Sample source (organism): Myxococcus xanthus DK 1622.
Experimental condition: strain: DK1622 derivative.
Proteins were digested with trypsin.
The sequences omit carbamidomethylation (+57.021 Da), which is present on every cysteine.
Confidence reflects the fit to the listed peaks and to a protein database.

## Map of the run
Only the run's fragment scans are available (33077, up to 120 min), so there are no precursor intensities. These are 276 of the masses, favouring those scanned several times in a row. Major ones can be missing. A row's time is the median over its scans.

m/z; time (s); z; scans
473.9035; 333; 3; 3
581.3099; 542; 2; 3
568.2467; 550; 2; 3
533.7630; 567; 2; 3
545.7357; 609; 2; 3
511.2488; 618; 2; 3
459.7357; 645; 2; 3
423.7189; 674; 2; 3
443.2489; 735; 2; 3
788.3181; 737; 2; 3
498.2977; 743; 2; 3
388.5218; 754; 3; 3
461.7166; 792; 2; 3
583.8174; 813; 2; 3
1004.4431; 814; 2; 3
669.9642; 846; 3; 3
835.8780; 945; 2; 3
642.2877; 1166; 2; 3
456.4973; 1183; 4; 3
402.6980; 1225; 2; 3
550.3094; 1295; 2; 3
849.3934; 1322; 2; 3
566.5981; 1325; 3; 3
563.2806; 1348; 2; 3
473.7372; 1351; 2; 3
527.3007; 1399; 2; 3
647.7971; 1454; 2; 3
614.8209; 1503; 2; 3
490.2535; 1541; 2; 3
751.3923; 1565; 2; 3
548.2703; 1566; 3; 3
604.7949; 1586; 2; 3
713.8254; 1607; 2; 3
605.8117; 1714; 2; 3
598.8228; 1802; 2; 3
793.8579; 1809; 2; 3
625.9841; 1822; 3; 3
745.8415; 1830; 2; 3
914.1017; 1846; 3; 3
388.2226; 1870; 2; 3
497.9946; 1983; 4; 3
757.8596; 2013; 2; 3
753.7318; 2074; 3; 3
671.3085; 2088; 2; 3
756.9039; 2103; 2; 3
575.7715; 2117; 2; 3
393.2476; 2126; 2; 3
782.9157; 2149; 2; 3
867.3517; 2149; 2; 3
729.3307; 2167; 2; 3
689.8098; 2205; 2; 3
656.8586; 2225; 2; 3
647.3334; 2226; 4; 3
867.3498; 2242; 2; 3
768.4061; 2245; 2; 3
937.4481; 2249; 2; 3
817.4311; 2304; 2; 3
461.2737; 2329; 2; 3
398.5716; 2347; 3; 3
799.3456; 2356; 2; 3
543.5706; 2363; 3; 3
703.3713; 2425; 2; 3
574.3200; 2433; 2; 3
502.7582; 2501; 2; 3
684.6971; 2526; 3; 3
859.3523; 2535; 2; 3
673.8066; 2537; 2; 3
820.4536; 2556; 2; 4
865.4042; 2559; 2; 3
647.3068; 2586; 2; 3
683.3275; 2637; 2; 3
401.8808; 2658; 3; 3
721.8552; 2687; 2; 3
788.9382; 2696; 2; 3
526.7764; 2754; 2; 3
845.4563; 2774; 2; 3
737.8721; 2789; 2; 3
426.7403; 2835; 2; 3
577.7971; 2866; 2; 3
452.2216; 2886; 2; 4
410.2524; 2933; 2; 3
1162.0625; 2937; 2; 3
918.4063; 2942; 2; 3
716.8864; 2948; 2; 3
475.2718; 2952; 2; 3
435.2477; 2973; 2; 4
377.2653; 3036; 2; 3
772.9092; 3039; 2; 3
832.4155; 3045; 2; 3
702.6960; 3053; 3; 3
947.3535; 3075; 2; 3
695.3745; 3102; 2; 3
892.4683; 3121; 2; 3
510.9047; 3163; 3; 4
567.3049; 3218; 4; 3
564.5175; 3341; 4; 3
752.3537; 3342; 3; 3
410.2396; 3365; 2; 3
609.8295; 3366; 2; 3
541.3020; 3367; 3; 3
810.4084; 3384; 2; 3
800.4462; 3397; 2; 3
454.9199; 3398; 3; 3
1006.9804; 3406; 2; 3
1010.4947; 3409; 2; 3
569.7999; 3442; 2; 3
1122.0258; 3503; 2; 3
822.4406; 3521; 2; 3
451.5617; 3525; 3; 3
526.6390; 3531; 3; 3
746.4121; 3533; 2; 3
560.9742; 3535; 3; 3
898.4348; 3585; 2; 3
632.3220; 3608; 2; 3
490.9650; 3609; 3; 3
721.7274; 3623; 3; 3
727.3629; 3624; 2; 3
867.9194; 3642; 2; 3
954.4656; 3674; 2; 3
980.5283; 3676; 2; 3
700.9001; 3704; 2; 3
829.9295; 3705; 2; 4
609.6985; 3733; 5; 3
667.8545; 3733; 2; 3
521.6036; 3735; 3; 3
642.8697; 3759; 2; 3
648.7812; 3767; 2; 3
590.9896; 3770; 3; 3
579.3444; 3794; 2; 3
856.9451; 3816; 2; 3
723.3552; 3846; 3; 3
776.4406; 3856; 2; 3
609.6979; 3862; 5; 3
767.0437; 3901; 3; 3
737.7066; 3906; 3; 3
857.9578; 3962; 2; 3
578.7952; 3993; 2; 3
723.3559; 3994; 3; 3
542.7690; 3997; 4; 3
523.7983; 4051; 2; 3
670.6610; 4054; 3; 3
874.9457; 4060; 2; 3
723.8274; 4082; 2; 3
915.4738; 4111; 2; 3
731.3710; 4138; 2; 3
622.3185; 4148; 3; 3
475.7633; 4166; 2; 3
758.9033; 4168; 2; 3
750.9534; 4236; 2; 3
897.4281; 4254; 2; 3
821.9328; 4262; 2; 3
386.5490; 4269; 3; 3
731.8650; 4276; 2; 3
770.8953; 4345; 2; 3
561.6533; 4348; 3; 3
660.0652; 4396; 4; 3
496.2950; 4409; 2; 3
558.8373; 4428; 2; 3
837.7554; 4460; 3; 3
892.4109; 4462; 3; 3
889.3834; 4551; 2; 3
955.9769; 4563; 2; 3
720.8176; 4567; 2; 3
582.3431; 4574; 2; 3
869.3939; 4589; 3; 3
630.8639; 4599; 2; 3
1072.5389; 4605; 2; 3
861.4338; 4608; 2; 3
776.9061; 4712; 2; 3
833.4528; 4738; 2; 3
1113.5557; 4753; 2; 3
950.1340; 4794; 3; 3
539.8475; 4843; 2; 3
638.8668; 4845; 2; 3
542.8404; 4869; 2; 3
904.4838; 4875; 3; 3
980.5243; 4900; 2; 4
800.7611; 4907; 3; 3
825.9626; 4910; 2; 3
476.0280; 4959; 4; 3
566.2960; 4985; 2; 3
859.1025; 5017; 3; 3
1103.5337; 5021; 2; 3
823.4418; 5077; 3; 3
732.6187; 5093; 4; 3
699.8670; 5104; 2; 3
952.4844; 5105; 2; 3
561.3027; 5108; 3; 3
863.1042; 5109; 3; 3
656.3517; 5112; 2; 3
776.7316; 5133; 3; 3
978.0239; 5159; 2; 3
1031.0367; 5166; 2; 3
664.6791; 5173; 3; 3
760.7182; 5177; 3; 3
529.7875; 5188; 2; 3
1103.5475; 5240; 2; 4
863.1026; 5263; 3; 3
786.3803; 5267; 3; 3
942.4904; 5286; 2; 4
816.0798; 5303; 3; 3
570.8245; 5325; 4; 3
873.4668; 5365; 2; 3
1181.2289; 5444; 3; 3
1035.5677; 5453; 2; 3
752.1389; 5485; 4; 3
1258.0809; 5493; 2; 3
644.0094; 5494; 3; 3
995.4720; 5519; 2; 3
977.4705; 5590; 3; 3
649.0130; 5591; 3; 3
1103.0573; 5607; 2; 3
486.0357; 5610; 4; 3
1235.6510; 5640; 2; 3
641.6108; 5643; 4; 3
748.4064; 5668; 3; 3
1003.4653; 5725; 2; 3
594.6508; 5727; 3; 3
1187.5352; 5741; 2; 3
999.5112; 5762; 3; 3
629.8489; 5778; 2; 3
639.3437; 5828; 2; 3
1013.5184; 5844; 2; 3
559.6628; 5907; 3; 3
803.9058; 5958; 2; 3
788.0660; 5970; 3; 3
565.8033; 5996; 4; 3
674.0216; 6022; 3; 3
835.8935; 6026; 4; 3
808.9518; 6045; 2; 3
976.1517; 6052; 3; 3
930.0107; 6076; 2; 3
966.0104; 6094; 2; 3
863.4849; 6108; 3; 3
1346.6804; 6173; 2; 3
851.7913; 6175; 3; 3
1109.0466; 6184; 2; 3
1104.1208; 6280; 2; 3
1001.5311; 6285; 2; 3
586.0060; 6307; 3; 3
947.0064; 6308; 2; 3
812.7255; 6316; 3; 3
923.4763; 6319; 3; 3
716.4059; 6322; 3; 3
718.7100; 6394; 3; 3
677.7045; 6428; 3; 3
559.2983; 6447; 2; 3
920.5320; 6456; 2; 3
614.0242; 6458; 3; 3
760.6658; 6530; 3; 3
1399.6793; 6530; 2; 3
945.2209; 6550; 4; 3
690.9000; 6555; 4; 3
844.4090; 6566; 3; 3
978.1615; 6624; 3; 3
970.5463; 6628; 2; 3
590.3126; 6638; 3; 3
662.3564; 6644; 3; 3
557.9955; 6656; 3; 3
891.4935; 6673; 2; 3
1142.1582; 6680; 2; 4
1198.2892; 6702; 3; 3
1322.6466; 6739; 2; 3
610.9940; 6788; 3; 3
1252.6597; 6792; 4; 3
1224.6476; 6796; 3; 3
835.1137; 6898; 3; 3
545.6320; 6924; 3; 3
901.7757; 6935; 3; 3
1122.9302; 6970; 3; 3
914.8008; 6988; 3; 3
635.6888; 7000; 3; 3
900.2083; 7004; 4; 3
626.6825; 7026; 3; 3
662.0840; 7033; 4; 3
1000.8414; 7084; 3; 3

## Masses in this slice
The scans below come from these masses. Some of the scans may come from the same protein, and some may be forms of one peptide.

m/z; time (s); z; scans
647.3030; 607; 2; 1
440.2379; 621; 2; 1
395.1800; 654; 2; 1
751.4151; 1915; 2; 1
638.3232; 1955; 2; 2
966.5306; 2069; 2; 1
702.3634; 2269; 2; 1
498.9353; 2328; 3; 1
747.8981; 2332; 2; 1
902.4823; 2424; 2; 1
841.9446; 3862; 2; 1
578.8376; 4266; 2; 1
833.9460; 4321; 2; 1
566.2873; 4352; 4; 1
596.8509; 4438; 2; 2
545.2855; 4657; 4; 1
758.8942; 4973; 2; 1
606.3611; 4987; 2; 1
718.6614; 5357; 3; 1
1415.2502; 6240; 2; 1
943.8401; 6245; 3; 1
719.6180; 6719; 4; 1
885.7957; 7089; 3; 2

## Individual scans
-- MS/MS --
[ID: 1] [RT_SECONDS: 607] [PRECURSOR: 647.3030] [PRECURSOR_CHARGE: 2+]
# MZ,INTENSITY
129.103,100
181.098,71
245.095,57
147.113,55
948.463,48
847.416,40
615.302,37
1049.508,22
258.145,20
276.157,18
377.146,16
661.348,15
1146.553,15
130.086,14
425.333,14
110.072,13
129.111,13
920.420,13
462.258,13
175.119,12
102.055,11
Best hit: M[+15.9949]PTTGEQASVEK (almost certain)
Peak annotations: 147.113 y1, 276.157 y2, 462.258 y4, 661.348 y6, 847.416 y8, 948.463 y9, 1049.508 y10, 1146.553 y11, 245.095 b2, 129.103 y1-H2O, 130.086 y1-NH3, 258.145 y2-H2O, 181.098 b2-CH4SO, 615.302 parent-CH4SO²⁺, 102.055 Imm-E

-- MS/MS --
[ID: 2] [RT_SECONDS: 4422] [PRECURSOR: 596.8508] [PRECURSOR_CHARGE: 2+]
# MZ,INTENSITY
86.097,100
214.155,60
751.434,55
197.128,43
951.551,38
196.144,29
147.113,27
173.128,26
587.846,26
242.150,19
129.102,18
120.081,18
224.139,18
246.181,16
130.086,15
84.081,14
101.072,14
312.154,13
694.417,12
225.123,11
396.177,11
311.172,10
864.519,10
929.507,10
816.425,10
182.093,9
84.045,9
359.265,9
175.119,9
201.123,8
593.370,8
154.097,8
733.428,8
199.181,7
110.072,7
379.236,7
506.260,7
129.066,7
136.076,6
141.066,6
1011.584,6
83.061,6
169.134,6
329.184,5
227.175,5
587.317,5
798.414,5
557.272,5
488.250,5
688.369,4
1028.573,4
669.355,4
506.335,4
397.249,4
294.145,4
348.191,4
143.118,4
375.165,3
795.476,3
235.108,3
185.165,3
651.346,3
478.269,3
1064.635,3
Best hit: QLSLGTSFLVK (almost certain)
Peak annotations: 147.113 y1, 246.181 y2, 359.265 y3, 506.335 y4, 593.370 y5, 694.417 y6, 751.434 y7, 864.519 y8, 951.551 y9, 1064.635 y10, 242.150 b2, 329.184 b3, 129.102 y1-H2O, 130.086 y1-NH3, 733.428 y7-H2O, 224.139 b2-H2O, 225.123 b2-NH3, 311.172 b3-H2O, 312.154 b3-NH3, 669.355 b7-H2O, 816.425 b8-H2O, 929.507 b9-H2O, 1028.573 b10-H2O, 101.072 a1, 214.155 a2, 587.846 parent-H2O²⁺, 173.128 internal LS-CO, 201.123 internal LS, 235.108 internal SF, 348.191 internal SFL, 84.045 Imm-Q-NH3, 84.081 Imm-K-NH3, 86.097 Imm-L/I, 120.081 Imm-F

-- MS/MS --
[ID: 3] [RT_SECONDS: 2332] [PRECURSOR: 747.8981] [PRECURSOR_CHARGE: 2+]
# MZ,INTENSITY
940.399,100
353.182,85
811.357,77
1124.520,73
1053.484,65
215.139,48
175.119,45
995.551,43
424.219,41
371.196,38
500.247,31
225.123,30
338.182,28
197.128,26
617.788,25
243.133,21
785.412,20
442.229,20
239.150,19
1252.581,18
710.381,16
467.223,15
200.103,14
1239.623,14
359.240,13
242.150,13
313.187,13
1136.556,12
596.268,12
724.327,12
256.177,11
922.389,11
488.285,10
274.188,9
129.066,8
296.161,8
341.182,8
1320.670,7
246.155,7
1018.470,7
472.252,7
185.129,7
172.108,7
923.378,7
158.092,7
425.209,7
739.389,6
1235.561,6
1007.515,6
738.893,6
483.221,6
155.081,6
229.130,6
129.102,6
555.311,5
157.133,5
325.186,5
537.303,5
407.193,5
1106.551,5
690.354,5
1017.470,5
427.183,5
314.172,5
Best hit: VRDEPIPAEELAR (almost certain)
Peak annotations: 175.119 y1, 246.155 y2, 359.240 y3, 488.285 y4, 785.412 y7, 995.551 y9, 1239.623 y11, 256.177 b2, 500.247 b4, 710.381 b6, 1007.515 b9, 1136.556 b10, 1320.670 b12, 158.092 y1-NH3, 229.130 y2-NH3, 239.150 b2-NH3, 483.221 b4-NH3, 472.252 a4, 738.893 parent-H2O²⁺, 739.389 parent-NH3²⁺, 296.161 internal ELA-H2O, 314.172 internal ELA, 427.183 internal PAEE
Another precursor seems to contribute: ELQALESQEEYR [z=2] - 243.133 b2, 338.182 y2, 442.229 b4, 467.223 y3, 555.311 b5, 596.268 y4, 724.327 y5, 811.357 y6, 940.399 y7, 1053.484 y8, 1124.520 y9, 1252.581 y10

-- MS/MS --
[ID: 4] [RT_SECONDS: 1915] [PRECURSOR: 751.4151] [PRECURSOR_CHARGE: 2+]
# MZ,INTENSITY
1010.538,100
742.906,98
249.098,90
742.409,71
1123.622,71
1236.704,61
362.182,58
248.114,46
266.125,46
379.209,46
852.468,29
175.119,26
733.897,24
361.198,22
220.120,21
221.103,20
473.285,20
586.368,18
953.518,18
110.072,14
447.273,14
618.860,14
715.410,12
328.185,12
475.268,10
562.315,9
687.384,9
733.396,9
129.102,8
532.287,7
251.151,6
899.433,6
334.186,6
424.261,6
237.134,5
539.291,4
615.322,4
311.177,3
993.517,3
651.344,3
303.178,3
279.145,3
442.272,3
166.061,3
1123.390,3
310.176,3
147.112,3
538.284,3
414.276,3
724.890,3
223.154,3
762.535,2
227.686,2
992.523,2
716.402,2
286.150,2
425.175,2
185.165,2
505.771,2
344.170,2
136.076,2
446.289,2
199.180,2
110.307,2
Best hit: QHLIGTHEIGLQR (almost certain)
Peak annotations: 175.119 y1, 303.178 y2, 473.285 y4, 586.368 y5, 715.410 y6, 852.468 y7, 953.518 y8, 1010.538 y9, 505.771 y9²⁺, 1123.622 y10, 562.315 y10²⁺, 1236.704 y11, 618.860 y11²⁺, 687.384 y12²⁺, 266.125 b2, 379.209 b3, 286.150 y2-NH3, 992.523 y9-H2O, 993.517 y9-NH3, 248.114 b2-H2O, 249.098 b2-NH3, 361.198 b3-H2O, 362.182 b3-NH3, 475.268 b4-NH3, 532.287 b5-NH3, 899.433 b8-NH3, 742.409 parent-H2O²⁺, 742.906 parent-NH3²⁺, 223.154 internal HL-CO, 251.151 internal HL, 425.175 internal GTHE, 110.072 Imm-H

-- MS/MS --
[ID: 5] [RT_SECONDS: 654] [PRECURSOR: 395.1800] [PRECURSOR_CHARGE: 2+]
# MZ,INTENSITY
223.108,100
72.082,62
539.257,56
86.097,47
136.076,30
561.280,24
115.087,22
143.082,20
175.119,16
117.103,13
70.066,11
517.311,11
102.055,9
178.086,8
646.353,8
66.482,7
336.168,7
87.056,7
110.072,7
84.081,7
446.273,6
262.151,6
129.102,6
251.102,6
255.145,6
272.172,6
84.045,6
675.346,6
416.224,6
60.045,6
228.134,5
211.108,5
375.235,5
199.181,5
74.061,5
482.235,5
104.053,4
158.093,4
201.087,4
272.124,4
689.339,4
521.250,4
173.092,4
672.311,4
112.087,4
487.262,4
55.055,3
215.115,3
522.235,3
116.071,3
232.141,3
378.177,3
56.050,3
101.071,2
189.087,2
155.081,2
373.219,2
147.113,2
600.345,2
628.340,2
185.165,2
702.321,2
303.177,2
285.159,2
Best hit: SYGSYGR (almost certain)
Peak annotations: 175.119 y1, 232.141 y2, 482.235 y4, 539.257 y5, 702.321 y6, 251.102 b2, 158.093 y1-NH3, 215.115 y2-NH3, 378.177 y3-NH3, 521.250 y5-H2O, 522.235 y5-NH3, 60.045 a1, 223.108 a2, 112.087 Imm-R-NH3, 136.076 Imm-Y

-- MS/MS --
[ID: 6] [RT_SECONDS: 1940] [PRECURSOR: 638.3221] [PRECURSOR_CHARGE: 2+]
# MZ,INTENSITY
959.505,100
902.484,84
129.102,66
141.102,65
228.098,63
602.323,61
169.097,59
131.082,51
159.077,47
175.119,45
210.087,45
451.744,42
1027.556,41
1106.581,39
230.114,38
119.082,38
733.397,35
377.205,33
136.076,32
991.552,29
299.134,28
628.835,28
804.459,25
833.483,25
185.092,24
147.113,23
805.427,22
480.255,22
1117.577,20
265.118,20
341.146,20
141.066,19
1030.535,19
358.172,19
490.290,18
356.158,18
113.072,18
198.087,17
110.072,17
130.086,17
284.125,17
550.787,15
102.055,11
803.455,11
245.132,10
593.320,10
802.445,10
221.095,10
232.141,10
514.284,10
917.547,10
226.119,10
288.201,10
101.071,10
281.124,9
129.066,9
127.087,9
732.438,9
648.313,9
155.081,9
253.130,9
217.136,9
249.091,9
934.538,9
Best hit: GTSAGPSDIITEK (almost certain)
Peak annotations: 147.113 y1, 377.205 y3, 490.290 y4, 805.427 y7, 902.484 y8, 451.744 y8²⁺, 959.505 y9, 480.255 y9²⁺, 1030.535 y10, 1117.577 y11, 159.077 b2, 129.102 y1-H2O, 130.086 y1-NH3, 550.787 y11-NH3²⁺, 141.066 b2-H2O, 228.098 b3-H2O, 299.134 b4-H2O, 356.158 b5-H2O, 131.082 a2, 226.119 internal AGP, 102.055 Imm-E

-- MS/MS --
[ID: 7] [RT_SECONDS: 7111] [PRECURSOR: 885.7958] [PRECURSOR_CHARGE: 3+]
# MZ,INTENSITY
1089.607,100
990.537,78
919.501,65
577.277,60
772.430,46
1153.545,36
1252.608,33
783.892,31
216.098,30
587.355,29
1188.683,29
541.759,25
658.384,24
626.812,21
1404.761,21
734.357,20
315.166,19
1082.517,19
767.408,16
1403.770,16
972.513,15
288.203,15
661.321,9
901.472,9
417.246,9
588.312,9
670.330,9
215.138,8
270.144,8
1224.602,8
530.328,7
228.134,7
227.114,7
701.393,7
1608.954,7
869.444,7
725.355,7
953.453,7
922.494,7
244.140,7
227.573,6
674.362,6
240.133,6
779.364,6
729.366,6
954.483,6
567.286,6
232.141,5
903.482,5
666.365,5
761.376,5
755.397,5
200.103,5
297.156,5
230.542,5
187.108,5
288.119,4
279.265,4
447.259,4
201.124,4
Best hit: SRPPEVTGEEAVSQVVAFNAGLELR (almost certain)
Peak annotations: 288.203 y2, 417.246 y3, 530.328 y4, 587.355 y5, 658.384 y6, 772.430 y7, 919.501 y8, 990.537 y9, 1089.607 y10, 1188.683 y11, 1403.770 y13, 244.140 b2, 567.286 b5, 666.365 b6, 767.408 b7, 953.453 b9, 1082.517 b10, 541.759 b10²⁺, 1153.545 b11, 577.277 b11²⁺, 1252.608 b12, 626.812 b12²⁺, 670.330 b13²⁺, 734.357 b14²⁺, 783.892 b15²⁺, 755.397 y7-NH3, 901.472 y8-H2O, 972.513 y9-H2O, 227.114 b2-NH3, 661.321 b13-H2O²⁺, 725.355 b14-H2O²⁺, 187.108 internal VS, 201.124 internal VT, 216.098 internal SQ, 228.134 internal QV, 288.119 internal TGE, 297.156 internal VSQ-H2O, 315.166 internal VSQ

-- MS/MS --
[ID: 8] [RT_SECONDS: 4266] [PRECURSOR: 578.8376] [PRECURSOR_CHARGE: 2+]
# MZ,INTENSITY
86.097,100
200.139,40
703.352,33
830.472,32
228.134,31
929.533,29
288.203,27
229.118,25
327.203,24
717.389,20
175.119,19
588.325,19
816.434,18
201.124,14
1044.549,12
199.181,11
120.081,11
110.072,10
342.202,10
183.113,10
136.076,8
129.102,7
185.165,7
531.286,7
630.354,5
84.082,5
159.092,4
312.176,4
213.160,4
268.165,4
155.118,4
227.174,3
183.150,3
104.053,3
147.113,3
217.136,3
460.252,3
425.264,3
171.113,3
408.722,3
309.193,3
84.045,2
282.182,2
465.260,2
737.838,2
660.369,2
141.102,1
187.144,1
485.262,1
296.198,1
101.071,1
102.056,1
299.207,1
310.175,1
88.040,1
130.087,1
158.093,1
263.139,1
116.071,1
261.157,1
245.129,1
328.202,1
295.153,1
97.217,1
Best hit: NLVLSVAGDLR (almost certain)
Peak annotations: 175.119 y1, 288.203 y2, 460.252 y4, 531.286 y5, 630.354 y6, 717.389 y7, 830.472 y8, 929.533 y9, 228.134 b2, 327.203 b3, 158.093 y1-NH3, 309.193 b3-H2O, 310.175 b3-NH3, 200.139 a2, 299.207 a3, 171.113 internal VA, 183.113 internal LS-H2O, 185.165 internal LV-CO, 201.124 internal LS, 213.160 internal LV, 86.097 Imm-L/I, 88.040 Imm-D
Another precursor seems to contribute: IDLIDYLHR [z=2] - 229.118 b2, 312.176 y2, 342.202 b3, 425.264 y3, 588.325 y4, 703.352 y5, 816.434 y6, 1044.549 y8

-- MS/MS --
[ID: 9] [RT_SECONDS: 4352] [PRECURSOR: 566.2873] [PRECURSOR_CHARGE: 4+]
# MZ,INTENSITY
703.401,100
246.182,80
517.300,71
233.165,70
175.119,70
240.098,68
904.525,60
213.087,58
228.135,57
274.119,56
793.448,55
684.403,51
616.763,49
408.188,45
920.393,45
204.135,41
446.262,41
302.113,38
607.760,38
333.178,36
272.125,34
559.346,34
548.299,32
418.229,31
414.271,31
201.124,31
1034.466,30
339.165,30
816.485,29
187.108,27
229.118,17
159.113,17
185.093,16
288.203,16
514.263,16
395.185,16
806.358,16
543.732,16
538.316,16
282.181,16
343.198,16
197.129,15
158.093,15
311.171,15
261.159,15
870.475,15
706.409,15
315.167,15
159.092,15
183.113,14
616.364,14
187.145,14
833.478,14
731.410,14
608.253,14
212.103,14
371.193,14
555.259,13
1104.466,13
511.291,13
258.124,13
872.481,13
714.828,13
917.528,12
Best hit: AWHAAHMDPSQLTLSVVGDVK (almost certain)
Peak annotations: 246.182 y2, 418.229 y4, 517.300 y5, 616.364 y6, 703.401 y7, 816.485 y8, 917.528 y9, 258.124 b2, 395.185 b3, 920.393 b8, 1104.466 b10, 616.763 b11²⁺, 343.198 y3-H2O, 543.732 b10-H2O²⁺, 607.760 b11-H2O²⁺, 608.253 b11-NH3²⁺, 714.828 b13-H2O²⁺, 272.125 internal VGD, 371.193 internal VVGD, 159.092 Imm-W

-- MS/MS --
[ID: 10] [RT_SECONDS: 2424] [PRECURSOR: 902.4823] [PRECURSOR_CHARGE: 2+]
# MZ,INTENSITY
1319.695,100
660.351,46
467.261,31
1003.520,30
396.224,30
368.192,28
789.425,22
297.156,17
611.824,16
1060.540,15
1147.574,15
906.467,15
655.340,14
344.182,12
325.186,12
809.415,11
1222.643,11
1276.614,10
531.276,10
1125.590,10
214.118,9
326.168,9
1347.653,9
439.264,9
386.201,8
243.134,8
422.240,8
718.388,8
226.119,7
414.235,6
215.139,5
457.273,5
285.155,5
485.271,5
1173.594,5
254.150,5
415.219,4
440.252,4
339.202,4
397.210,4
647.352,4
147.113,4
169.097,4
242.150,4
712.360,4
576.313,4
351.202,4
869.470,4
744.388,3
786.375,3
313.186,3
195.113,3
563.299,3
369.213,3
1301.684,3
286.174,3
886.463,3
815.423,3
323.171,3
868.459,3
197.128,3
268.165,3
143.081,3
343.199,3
Best hit: AAAATVPPPAAAAAAAPATDK (almost certain)
Peak annotations: 147.113 y1, 531.276 y5, 744.388 y8, 815.423 y9, 886.463 y10, 1125.590 y13, 563.299 y13²⁺, 1222.643 y14, 611.824 y14²⁺, 1319.695 y15, 660.351 y15²⁺, 143.081 b2, 214.118 b3, 285.155 b4, 386.201 b5, 485.271 b6, 655.340 y7-H2O, 868.459 y10-H2O, 1301.684 y15-H2O, 368.192 b5-H2O, 467.261 b6-H2O, 457.273 a6, 169.097 internal PA, 195.113 internal PP, 197.128 internal VP, 343.199 internal AATV, 369.213 internal ATVP

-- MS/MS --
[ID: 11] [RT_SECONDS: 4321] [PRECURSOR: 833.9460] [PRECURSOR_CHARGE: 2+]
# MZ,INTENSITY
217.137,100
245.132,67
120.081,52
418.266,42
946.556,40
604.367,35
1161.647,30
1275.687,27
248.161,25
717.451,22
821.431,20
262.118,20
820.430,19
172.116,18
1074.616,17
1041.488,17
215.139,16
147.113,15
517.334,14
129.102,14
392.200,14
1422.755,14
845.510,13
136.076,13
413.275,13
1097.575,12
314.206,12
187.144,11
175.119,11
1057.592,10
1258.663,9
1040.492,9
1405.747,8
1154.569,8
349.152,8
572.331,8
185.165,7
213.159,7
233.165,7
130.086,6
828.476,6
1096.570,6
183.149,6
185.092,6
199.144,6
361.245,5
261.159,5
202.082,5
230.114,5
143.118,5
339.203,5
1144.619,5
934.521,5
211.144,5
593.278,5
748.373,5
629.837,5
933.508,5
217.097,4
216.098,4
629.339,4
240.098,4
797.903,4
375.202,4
Best hit: MLFNSQTQLSVGLTK (almost certain)
Peak annotations: 147.113 y1, 248.161 y2, 361.245 y3, 418.266 y4, 517.334 y5, 604.367 y6, 717.451 y7, 845.510 y8, 946.556 y9, 1074.616 y10, 1161.647 y11, 1275.687 y12, 1422.755 y13, 245.132 b2, 392.200 b3, 593.278 b5, 129.102 y1-H2O, 130.086 y1-NH3, 828.476 y8-NH3, 1057.592 y10-NH3, 1144.619 y11-NH3, 1258.663 y12-NH3, 629.339 y12-H2O²⁺, 629.837 y12-NH3²⁺, 217.137 a2, 187.144 internal LT-CO, 202.082 internal NS, 215.139 internal LT, 216.098 internal SQ, 230.114 internal QT, 233.165 internal LF-CO, 261.159 internal LF, 262.118 internal FN, 349.152 internal FNS, 375.202 internal LFN, 120.081 Imm-F

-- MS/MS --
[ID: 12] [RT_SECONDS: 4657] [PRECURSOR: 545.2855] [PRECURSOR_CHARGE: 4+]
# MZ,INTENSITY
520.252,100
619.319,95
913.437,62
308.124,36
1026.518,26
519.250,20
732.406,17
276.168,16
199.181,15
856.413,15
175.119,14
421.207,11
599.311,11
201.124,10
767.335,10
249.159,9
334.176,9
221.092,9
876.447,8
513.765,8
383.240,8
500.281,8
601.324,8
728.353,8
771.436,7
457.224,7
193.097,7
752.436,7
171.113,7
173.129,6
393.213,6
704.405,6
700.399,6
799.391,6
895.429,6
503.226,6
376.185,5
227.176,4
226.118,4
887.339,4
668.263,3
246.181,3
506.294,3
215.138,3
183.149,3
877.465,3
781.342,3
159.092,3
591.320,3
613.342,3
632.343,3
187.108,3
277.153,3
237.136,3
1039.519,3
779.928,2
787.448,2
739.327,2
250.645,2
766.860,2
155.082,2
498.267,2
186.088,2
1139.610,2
Best hit: RFTDVISGYLLGGAETDHVK (almost certain)
Peak annotations: 246.181 y2, 383.240 y3, 498.267 y4, 599.311 y5, 728.353 y6, 799.391 y7, 856.413 y8, 913.437 y9, 457.224 y9²⁺, 1026.518 y10, 513.765 y10²⁺, 1139.610 y11, 520.252 b4, 619.319 b5, 732.406 b6, 876.447 b8, 1039.519 b9, 895.429 y9-H2O, 503.226 b4-NH3, 704.405 a6, 171.113 internal LG, 173.129 internal IS-CO, 186.088 internal GGA, 193.097 internal GY-CO, 199.181 internal LL-CO, 201.124 internal IS, 221.092 internal GY, 227.176 internal LL, 237.136 internal HV, 249.159 internal YL-CO, 277.153 internal YL, 308.124 internal SGY, 334.176 internal GYL, 421.207 internal ISGY

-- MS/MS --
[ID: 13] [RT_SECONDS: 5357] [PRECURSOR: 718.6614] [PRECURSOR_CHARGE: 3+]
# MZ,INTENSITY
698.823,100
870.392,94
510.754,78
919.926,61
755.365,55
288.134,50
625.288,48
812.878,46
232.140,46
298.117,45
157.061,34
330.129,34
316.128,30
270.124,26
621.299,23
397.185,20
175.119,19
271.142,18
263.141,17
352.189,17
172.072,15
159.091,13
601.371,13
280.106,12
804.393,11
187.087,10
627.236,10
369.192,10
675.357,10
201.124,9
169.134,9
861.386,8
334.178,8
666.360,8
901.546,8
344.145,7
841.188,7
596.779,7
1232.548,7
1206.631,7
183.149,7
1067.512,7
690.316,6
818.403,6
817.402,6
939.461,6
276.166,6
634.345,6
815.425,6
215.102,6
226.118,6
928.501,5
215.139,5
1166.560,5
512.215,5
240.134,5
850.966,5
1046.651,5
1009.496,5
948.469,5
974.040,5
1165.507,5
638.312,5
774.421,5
Best hit: EWVDDIFGGDWGRPYEGR (almost certain)
Peak annotations: 175.119 y1, 232.140 y2, 621.299 y5, 510.754 y8²⁺, 596.779 y10²⁺, 625.288 y11²⁺, 698.823 y12²⁺, 755.365 y13²⁺, 812.878 y14²⁺, 870.392 y15²⁺, 919.926 y16²⁺, 316.128 b2, 817.402 y7-NH3, 1232.548 y11-NH3, 690.316 y12-NH3²⁺, 861.386 y15-H2O²⁺, 298.117 b2-H2O, 397.185 b3-H2O, 512.215 b4-H2O, 627.236 b5-H2O, 288.134 a2, 215.102 internal VD, 330.129 internal VDD, 344.145 internal DDI, 159.091 Imm-W, 818.403 y7-NH3 M+1
Another precursor seems to contribute: GNVVQAMVAYAEGK [z=2] - 172.072 b2, 271.142 b3, 638.312 y6, 939.461 y9, 1067.512 y10

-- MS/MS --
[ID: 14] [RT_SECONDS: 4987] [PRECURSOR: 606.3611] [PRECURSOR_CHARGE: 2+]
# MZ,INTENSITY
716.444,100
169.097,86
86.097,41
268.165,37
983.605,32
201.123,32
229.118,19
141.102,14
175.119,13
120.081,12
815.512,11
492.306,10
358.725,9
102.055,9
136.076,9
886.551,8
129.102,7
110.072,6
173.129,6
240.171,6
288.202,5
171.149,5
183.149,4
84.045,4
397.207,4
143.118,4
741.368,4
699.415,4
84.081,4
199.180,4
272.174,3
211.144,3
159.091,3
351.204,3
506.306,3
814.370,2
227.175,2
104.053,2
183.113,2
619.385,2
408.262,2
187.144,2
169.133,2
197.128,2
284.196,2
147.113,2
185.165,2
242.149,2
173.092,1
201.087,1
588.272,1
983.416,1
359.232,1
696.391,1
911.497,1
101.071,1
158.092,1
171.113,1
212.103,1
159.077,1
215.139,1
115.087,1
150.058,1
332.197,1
Best hit: VEPAVPLFAIR (almost certain)
Peak annotations: 175.119 y1, 288.202 y2, 506.306 y4, 619.385 y5, 716.444 y6, 358.725 y6²⁺, 815.512 y7, 408.262 y7²⁺, 886.551 y8, 983.605 y9, 492.306 y9²⁺, 229.118 b2, 397.207 b4, 158.092 y1-NH3, 699.415 y6-NH3, 201.123 a2, 141.102 internal PA-CO, 143.118 internal AV-CO, 169.097 internal PA, 169.133 internal VP-CO, 171.113 internal AV, 183.149 internal PL-CO, 197.128 internal VP, 211.144 internal PL, 268.165 internal PAV, 332.197 internal LFA, 84.045 Imm-E-H2O, 86.097 Imm-L/I, 102.055 Imm-E, 120.081 Imm-F

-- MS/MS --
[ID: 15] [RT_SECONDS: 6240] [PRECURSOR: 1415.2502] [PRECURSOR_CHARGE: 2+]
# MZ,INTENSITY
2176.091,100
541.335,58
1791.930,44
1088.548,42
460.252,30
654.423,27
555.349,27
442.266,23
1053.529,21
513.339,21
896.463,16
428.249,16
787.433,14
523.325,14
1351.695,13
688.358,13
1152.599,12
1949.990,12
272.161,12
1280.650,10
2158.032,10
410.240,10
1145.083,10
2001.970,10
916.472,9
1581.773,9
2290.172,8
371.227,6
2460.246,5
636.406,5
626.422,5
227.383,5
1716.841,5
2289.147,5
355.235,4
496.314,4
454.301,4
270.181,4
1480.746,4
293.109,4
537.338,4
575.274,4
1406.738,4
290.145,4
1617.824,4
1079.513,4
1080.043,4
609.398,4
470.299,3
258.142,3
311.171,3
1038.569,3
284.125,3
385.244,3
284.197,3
Best hit: AVVTGLLPEGTPLTEAQVHEVLDAVDR (almost certain)
Peak annotations: 290.145 y2, 460.252 y4, 575.274 y5, 688.358 y6, 787.433 y7, 916.472 y8, 1053.529 y9, 1152.599 y10, 1280.650 y11, 1351.695 y12, 1480.746 y13, 1581.773 y14, 1791.930 y16, 896.463 y16²⁺, 1949.990 y18, 2176.091 y20, 1088.548 y20²⁺, 2289.147 y21, 1145.083 y21²⁺, 270.181 b3, 371.227 b4, 428.249 b5, 541.335 b6, 654.423 b7, 1038.569 b11, 1080.043 y20-NH3²⁺, 410.240 b5-H2O, 523.325 b6-H2O, 636.406 b7-H2O, 513.339 a6, 626.422 a7, 1406.738 parent-NH3²⁺, 258.142 internal VTG, 272.161 internal TGL, 284.125 internal PEG, 284.197 internal GLL, 385.244 internal TGLL

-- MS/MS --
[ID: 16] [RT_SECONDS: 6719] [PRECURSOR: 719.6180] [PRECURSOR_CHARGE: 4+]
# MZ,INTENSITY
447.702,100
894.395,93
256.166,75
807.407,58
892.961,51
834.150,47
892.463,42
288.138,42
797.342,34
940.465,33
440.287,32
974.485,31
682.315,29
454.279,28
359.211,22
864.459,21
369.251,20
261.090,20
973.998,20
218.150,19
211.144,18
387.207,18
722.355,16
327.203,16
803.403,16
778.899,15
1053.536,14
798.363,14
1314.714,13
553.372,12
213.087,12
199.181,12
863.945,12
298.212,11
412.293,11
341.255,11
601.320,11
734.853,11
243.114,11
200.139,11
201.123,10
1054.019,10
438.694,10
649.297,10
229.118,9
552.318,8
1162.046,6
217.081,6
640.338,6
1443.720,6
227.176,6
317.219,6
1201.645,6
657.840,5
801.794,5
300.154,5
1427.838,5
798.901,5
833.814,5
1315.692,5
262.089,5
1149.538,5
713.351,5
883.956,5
Best hit: AALLALDTCYGLGLENFLHYADHVAK (almost certain)
Peak annotations: 218.150 y2, 317.219 y3, 454.279 y4, 640.338 y6, 803.403 y7, 940.465 y8, 1053.536 y9, 657.840 y11²⁺, 1443.720 y12, 722.355 y12²⁺, 778.899 y13²⁺, 807.407 y14²⁺, 863.945 y15²⁺, 892.463 y16²⁺, 973.998 y17²⁺, 1054.019 y18²⁺, 1162.046 y20²⁺, 256.166 b3, 369.251 b4, 440.287 b5, 553.372 b6, 200.139 y2-H2O, 201.123 y2-NH3, 713.351 y12-H2O²⁺, 798.901 y14-NH3²⁺, 883.956 y16-NH3²⁺, 341.255 a4, 412.293 a5, 298.212 internal ALL, 300.154 internal ALD, 892.961 y16²⁺ M+1

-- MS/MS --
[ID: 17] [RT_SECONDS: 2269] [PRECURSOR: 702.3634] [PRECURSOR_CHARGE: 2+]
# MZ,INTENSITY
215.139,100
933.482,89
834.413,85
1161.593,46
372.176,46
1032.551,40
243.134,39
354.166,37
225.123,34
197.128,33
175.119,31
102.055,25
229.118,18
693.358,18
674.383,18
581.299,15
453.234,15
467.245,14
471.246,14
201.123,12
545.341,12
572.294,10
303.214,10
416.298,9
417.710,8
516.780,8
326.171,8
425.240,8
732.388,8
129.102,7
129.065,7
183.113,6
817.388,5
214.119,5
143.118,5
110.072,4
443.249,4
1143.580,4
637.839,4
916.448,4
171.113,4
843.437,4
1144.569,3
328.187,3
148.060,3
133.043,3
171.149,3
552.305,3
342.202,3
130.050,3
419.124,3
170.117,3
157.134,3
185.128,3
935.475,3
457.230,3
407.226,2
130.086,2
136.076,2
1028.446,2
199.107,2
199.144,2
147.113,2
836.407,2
Best hit: EIEVVCEEIKR (almost certain)
Peak annotations: 175.119 y1, 303.214 y2, 416.298 y3, 545.341 y4, 674.383 y5, 834.413 y6, 417.710 y6²⁺, 933.482 y7, 467.245 y7²⁺, 1032.551 y8, 516.780 y8²⁺, 1161.593 y9, 581.299 y9²⁺, 637.839 y10²⁺, 243.134 b2, 372.176 b3, 471.246 b4, 817.388 y6-NH3, 916.448 y7-NH3, 1143.580 y9-H2O, 1144.569 y9-NH3, 572.294 y9-H2O²⁺, 225.123 b2-H2O, 354.166 b3-H2O, 453.234 b4-H2O, 552.305 b5-H2O, 102.055 a1, 215.139 a2, 443.249 a4, 693.358 parent-H2O²⁺, 171.149 internal VV-CO, 199.144 internal VV, 201.123 internal EV-CO, 229.118 internal EV, 328.187 internal EVV, 342.202 internal IEV, 419.124 internal CEE, 133.043 Imm-C(cam)

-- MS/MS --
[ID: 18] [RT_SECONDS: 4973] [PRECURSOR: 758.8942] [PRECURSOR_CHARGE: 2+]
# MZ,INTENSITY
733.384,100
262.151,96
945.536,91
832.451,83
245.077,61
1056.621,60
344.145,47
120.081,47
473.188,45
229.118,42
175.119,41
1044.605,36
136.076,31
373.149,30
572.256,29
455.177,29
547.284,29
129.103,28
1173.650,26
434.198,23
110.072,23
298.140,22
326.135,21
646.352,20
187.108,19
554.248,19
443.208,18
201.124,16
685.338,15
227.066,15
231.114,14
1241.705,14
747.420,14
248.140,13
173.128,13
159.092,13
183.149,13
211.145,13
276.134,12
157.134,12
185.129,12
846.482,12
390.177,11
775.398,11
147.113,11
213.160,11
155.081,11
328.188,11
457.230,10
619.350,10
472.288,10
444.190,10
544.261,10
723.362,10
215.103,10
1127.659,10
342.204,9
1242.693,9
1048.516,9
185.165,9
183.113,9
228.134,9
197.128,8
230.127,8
Best hit: EDVEVLVSVIGDSR (almost certain)
Peak annotations: 175.119 y1, 262.151 y2, 434.198 y4, 547.284 y5, 646.352 y6, 733.384 y7, 832.451 y8, 945.536 y9, 1044.605 y10, 1173.650 y11, 245.077 b2, 344.145 b3, 473.188 b4, 572.256 b5, 685.338 b6, 227.066 b2-H2O, 326.135 b3-H2O, 455.177 b4-H2O, 554.248 b5-H2O, 544.261 a5, 185.165 internal VL-CO, 187.108 internal VS, 201.124 internal VE-CO, 213.160 internal VL, 215.103 internal DV, 229.118 internal VE, 328.188 internal VEV, 342.204 internal EVL

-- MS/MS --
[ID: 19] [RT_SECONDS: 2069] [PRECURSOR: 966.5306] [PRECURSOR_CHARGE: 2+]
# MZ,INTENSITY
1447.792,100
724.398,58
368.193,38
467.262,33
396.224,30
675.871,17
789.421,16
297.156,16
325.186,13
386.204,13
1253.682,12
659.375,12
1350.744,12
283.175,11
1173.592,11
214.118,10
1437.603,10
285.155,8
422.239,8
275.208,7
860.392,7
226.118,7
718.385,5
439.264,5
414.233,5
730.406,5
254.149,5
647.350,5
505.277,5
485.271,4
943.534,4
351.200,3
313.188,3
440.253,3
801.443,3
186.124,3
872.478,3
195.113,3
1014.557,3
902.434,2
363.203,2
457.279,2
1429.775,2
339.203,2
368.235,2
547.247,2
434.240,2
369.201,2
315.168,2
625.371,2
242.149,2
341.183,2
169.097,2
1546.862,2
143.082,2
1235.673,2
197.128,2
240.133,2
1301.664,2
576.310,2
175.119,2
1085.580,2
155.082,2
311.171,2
Relative to scan 10, this peptide measures about 128.10 Da heavier. Shared peaks include that scan's b2, b3, b4, b5 and b6. Moved by the same mass: scan 10's y1 to 275.208 (y2 here), y5 to 659.375 (y6 here), y8 to 872.478 (y9 here), y10 to 1014.557 (y11 here), y13 to 1253.682 (y14 here).
Best hit: AAAATVPPPAAAAAAAPATDKK (almost certain)
Peak annotations: 275.208 y2, 659.375 y6, 730.406 y7, 801.443 y8, 872.478 y9, 1014.557 y11, 1085.580 y12, 1253.682 y14, 1350.744 y15, 675.871 y15²⁺, 1447.792 y16, 724.398 y16²⁺, 1546.862 y17, 143.082 b2, 214.118 b3, 285.155 b4, 386.204 b5, 485.271 b6, 1235.673 y14-H2O, 1429.775 y16-H2O, 368.193 b5-H2O, 467.262 b6-H2O, 186.124 a3, 457.279 a6, 169.097 internal PA, 195.113 internal PP, 197.128 internal VP, 240.133 internal PAA, 311.171 internal PAAA, 315.168 internal AAAT, 341.183 internal APAT, 363.203 internal PPPA, 434.240 internal PPPAA, 505.277 internal PPPAAA

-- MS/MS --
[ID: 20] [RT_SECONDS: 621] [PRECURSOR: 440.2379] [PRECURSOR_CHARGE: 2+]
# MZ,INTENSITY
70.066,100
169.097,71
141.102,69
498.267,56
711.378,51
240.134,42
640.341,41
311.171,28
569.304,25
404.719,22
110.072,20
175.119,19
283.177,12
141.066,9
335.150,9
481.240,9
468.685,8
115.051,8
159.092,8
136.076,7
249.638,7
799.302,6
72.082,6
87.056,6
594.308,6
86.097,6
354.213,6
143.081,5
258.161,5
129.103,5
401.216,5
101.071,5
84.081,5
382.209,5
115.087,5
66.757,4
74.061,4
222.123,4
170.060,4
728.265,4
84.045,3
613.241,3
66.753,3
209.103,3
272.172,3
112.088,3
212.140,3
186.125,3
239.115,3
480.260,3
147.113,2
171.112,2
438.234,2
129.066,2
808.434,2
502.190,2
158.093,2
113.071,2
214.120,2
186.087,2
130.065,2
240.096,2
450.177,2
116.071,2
Best hit: APAAAPPER (almost certain)
Peak annotations: 175.119 y1, 401.216 y3, 498.267 y4, 249.638 y4²⁺, 569.304 y5, 640.341 y6, 711.378 y7, 808.434 y8, 404.719 y8²⁺, 169.097 b2, 240.134 b3, 311.171 b4, 382.209 b5, 158.093 y1-NH3, 480.260 y4-H2O, 481.240 y4-NH3, 222.123 b3-H2O, 141.102 a2, 212.140 a3, 283.177 a4, 354.213 a5, 115.087 internal AA-CO, 143.081 internal AA, 214.120 internal AAA, 70.066 Imm-P, 84.045 Imm-E-H2O, 112.088 Imm-R-NH3
Another precursor seems to contribute: GGAPTHADYDCR [z=3] - 115.051 b2, 186.087 b3, 335.150 y2, 450.177 y3, 613.241 y4, 728.265 y5, 799.302 y6

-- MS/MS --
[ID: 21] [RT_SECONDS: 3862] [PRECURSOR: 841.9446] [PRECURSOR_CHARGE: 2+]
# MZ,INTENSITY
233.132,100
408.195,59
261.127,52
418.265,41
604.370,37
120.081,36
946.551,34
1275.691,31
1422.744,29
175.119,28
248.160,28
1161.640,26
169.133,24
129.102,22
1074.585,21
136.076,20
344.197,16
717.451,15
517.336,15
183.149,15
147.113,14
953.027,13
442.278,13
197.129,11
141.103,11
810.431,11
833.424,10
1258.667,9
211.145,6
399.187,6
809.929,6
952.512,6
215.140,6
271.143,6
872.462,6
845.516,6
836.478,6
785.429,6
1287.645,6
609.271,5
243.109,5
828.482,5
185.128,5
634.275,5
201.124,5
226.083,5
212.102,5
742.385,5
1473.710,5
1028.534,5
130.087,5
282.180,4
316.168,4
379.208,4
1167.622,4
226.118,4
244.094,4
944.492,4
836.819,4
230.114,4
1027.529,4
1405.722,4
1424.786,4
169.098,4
Relative to scan 11, this peptide measures about 16.00 Da heavier. The peaks in common include that scan's y5, y6, y7, y8, y9, y11, y12 and y13. Shifted by that mass: that scan's b2 to 261.127, b3 to 408.195, b5 to 609.271.
Best hit: M[+15.9949]LFNSQTQLSVGLTK (almost certain)
Peak annotations: 147.113 y1, 248.160 y2, 418.265 y4, 517.336 y5, 604.370 y6, 717.451 y7, 845.516 y8, 946.551 y9, 1161.640 y11, 1275.691 y12, 1422.744 y13, 261.127 b2, 408.195 b3, 609.271 b5, 129.102 y1-H2O, 130.087 y1-NH3, 828.482 y8-NH3, 1258.667 y12-NH3, 1405.722 y13-NH3, 197.129 b2-CH4SO, 344.197 b3-CH4SO, 233.132 a2, 833.424 parent-NH3²⁺, 201.124 internal LS, 212.102 internal QT-H2O, 215.140 internal LT, 230.114 internal QT, 120.081 Imm-F

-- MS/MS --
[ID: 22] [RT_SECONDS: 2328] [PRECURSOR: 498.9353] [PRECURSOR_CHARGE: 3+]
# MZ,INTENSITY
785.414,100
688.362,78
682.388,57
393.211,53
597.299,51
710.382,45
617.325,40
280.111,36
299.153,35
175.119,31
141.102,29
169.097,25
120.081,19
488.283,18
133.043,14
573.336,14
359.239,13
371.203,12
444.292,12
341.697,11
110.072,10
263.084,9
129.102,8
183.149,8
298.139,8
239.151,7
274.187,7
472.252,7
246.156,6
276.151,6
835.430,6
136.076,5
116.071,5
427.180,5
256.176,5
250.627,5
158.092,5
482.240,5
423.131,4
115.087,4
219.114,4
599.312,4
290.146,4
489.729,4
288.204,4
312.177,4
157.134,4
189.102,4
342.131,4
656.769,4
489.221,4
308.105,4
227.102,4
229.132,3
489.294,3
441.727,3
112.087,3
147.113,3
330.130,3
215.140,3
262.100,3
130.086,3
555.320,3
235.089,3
The same neutral mass as scan 3, at another charge and at about the same time. The peaks in common include scan 3's b2, b6, y1, y2, y3, y4 and y7.
Best hit: VRDEPIPAEELAR (almost certain)
Peak annotations: 175.119 y1, 246.156 y2, 359.239 y3, 488.283 y4, 617.325 y5, 688.362 y6, 785.414 y7, 393.211 y7²⁺, 256.176 b2, 371.203 b3, 250.627 b4²⁺, 597.299 b5, 299.153 b5²⁺, 710.382 b6, 158.092 y1-NH3, 229.132 y2-NH3, 599.312 y5-H2O, 239.151 b2-NH3, 120.081 b2-NH3²⁺, 482.240 b4-H2O, 290.146 b5-H2O²⁺, 682.388 a6, 141.102 internal PA-CO, 169.097 internal PA, 227.102 internal EP, 298.139 internal PAE, 330.130 internal AEE, 342.131 internal DEP, 427.180 internal PAEE, 112.087 Imm-R-NH3

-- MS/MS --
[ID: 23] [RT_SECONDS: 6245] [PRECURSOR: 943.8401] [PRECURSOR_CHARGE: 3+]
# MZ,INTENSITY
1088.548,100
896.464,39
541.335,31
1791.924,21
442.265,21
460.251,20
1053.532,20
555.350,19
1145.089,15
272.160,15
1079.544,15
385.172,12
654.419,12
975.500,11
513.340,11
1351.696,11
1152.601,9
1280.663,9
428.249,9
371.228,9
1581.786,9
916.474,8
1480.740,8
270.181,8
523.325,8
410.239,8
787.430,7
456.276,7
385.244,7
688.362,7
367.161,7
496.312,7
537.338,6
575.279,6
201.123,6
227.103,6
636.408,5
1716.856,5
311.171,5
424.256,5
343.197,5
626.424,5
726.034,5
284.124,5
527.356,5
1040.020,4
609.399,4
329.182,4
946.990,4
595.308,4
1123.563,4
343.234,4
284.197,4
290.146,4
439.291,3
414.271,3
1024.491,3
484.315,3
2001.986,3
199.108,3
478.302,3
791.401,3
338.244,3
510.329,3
The same neutral mass as scan 15, at another charge and at about the same time. The peaks in common include scan 15's y11, y12, y13, y14, y16, y16²⁺, y20²⁺ and y21²⁺.
Best hit: AVVTGLLPEGTPLTEAQVHEVLDAVDR (almost certain)
Peak annotations: 290.146 y2, 460.251 y4, 575.279 y5, 688.362 y6, 787.430 y7, 916.474 y8, 1053.532 y9, 1152.601 y10, 1280.663 y11, 1351.696 y12, 1480.740 y13, 1581.786 y14, 791.401 y14²⁺, 1791.924 y16, 896.464 y16²⁺, 946.990 y17²⁺, 975.500 y18²⁺, 1040.020 y19²⁺, 1088.548 y20²⁺, 1145.089 y21²⁺, 270.181 b3, 371.228 b4, 428.249 b5, 541.335 b6, 654.419 b7, 1079.544 y20-H2O²⁺, 410.239 b5-H2O, 523.325 b6-H2O, 636.408 b7-H2O, 343.234 a4, 513.340 a6, 626.424 a7, 199.108 internal TP, 201.123 internal VT, 227.103 internal PE, 272.160 internal TGL, 284.124 internal PEG, 284.197 internal GLL, 385.172 internal PEGT, 385.244 internal TGLL, 595.308 internal PEGTPL

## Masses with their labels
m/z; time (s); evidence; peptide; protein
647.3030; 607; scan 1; M[+15.9949]PTTGEQASVEK; Peptidase, M16 (Pitrilysin) family (Q1DD72)
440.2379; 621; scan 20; APAAAPPER; Peptidase, M16 (Pitrilysin) family (Q1DD72)
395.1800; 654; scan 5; SYGSYGR; DUF481 domain-containing protein (Q1CZE8)
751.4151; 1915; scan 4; QHLIGTHEIGLQR; Peptidase, M16 (Pitrilysin) family (Q1DD72)
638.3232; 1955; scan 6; GTSAGPSDIITEK; Peptidase, M16 (Pitrilysin) family (Q1DD72)
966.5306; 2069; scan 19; AAAATVPPPAAAAAAAPATDKK; DUF481 domain-containing protein (Q1CZE8)
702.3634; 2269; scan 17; EIEVVCEEIKR; Peptidase, M16 (Pitrilysin) family (Q1DD72)
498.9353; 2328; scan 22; VRDEPIPAEELAR; Peptidase, M16 (Pitrilysin) family (Q1DD72)
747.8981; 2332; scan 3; VRDEPIPAEELAR; Peptidase, M16 (Pitrilysin) family (Q1DD72)
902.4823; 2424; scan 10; AAAATVPPPAAAAAAAPATDK; DUF481 domain-containing protein (Q1CZE8)
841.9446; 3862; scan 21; M[+15.9949]LFNSQTQLSVGLTK; DUF481 domain-containing protein (Q1CZE8)
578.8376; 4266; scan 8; NLVLSVAGDLR; Peptidase, M16 (Pitrilysin) family (Q1DD72)
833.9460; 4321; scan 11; MLFNSQTQLSVGLTK; DUF481 domain-containing protein (Q1CZE8)
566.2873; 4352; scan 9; AWHAAHMDPSQLTLSVVGDVK; Peptidase, M16 (Pitrilysin) family (Q1DD72)
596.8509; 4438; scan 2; QLSLGTSFLVK; DUF481 domain-containing protein (Q1CZE8)
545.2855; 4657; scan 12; RFTDVISGYLLGGAETDHVK; DUF481 domain-containing protein (Q1CZE8)
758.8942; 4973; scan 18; EDVEVLVSVIGDSR; DUF481 domain-containing protein (Q1CZE8)
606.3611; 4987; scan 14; VEPAVPLFAIR; Peptidase, M16 (Pitrilysin) family (Q1DD72)
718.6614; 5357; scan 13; EWVDDIFGGDWGRPYEGR; Peptidase, M16 (Pitrilysin) family (Q1DD72)
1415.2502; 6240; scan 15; AVVTGLLPEGTPLTEAQVHEVLDAVDR; Peptidase, M16 (Pitrilysin) family (Q1DD72)
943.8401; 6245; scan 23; AVVTGLLPEGTPLTEAQVHEVLDAVDR; Peptidase, M16 (Pitrilysin) family (Q1DD72)
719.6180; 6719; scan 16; AALLALDTCYGLGLENFLHYADHVAK; Peptidase, M16 (Pitrilysin) family (Q1DD72)
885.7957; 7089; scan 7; SRPPEVTGEEAVSQVVAFNAGLELR; DUF481 domain-containing protein (Q1CZE8)

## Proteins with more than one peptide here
- Scans 1, 3, 4, 6, 8, 9, 13, 14, 15, 16, 17, 20, 22 and 23: 12 peptides of Peptidase, M16 (Pitrilysin) family (MXAN_1141, Q1DD72). These scans cover residues 186-196, 250-260, 266-283, 469-504, 521-533, 544-554, 681-692, 700-720, 851-863, 866-878 and 883-908 of its 934 residues.
- Scans 2, 5, 7, 10, 11, 12, 18, 19 and 21: 8 peptides of DUF481 domain-containing protein (MXAN_6090, Q1CZE8). These scans cover residues 71-92, 135-166, 170-189 and 267-306 of its 330 residues.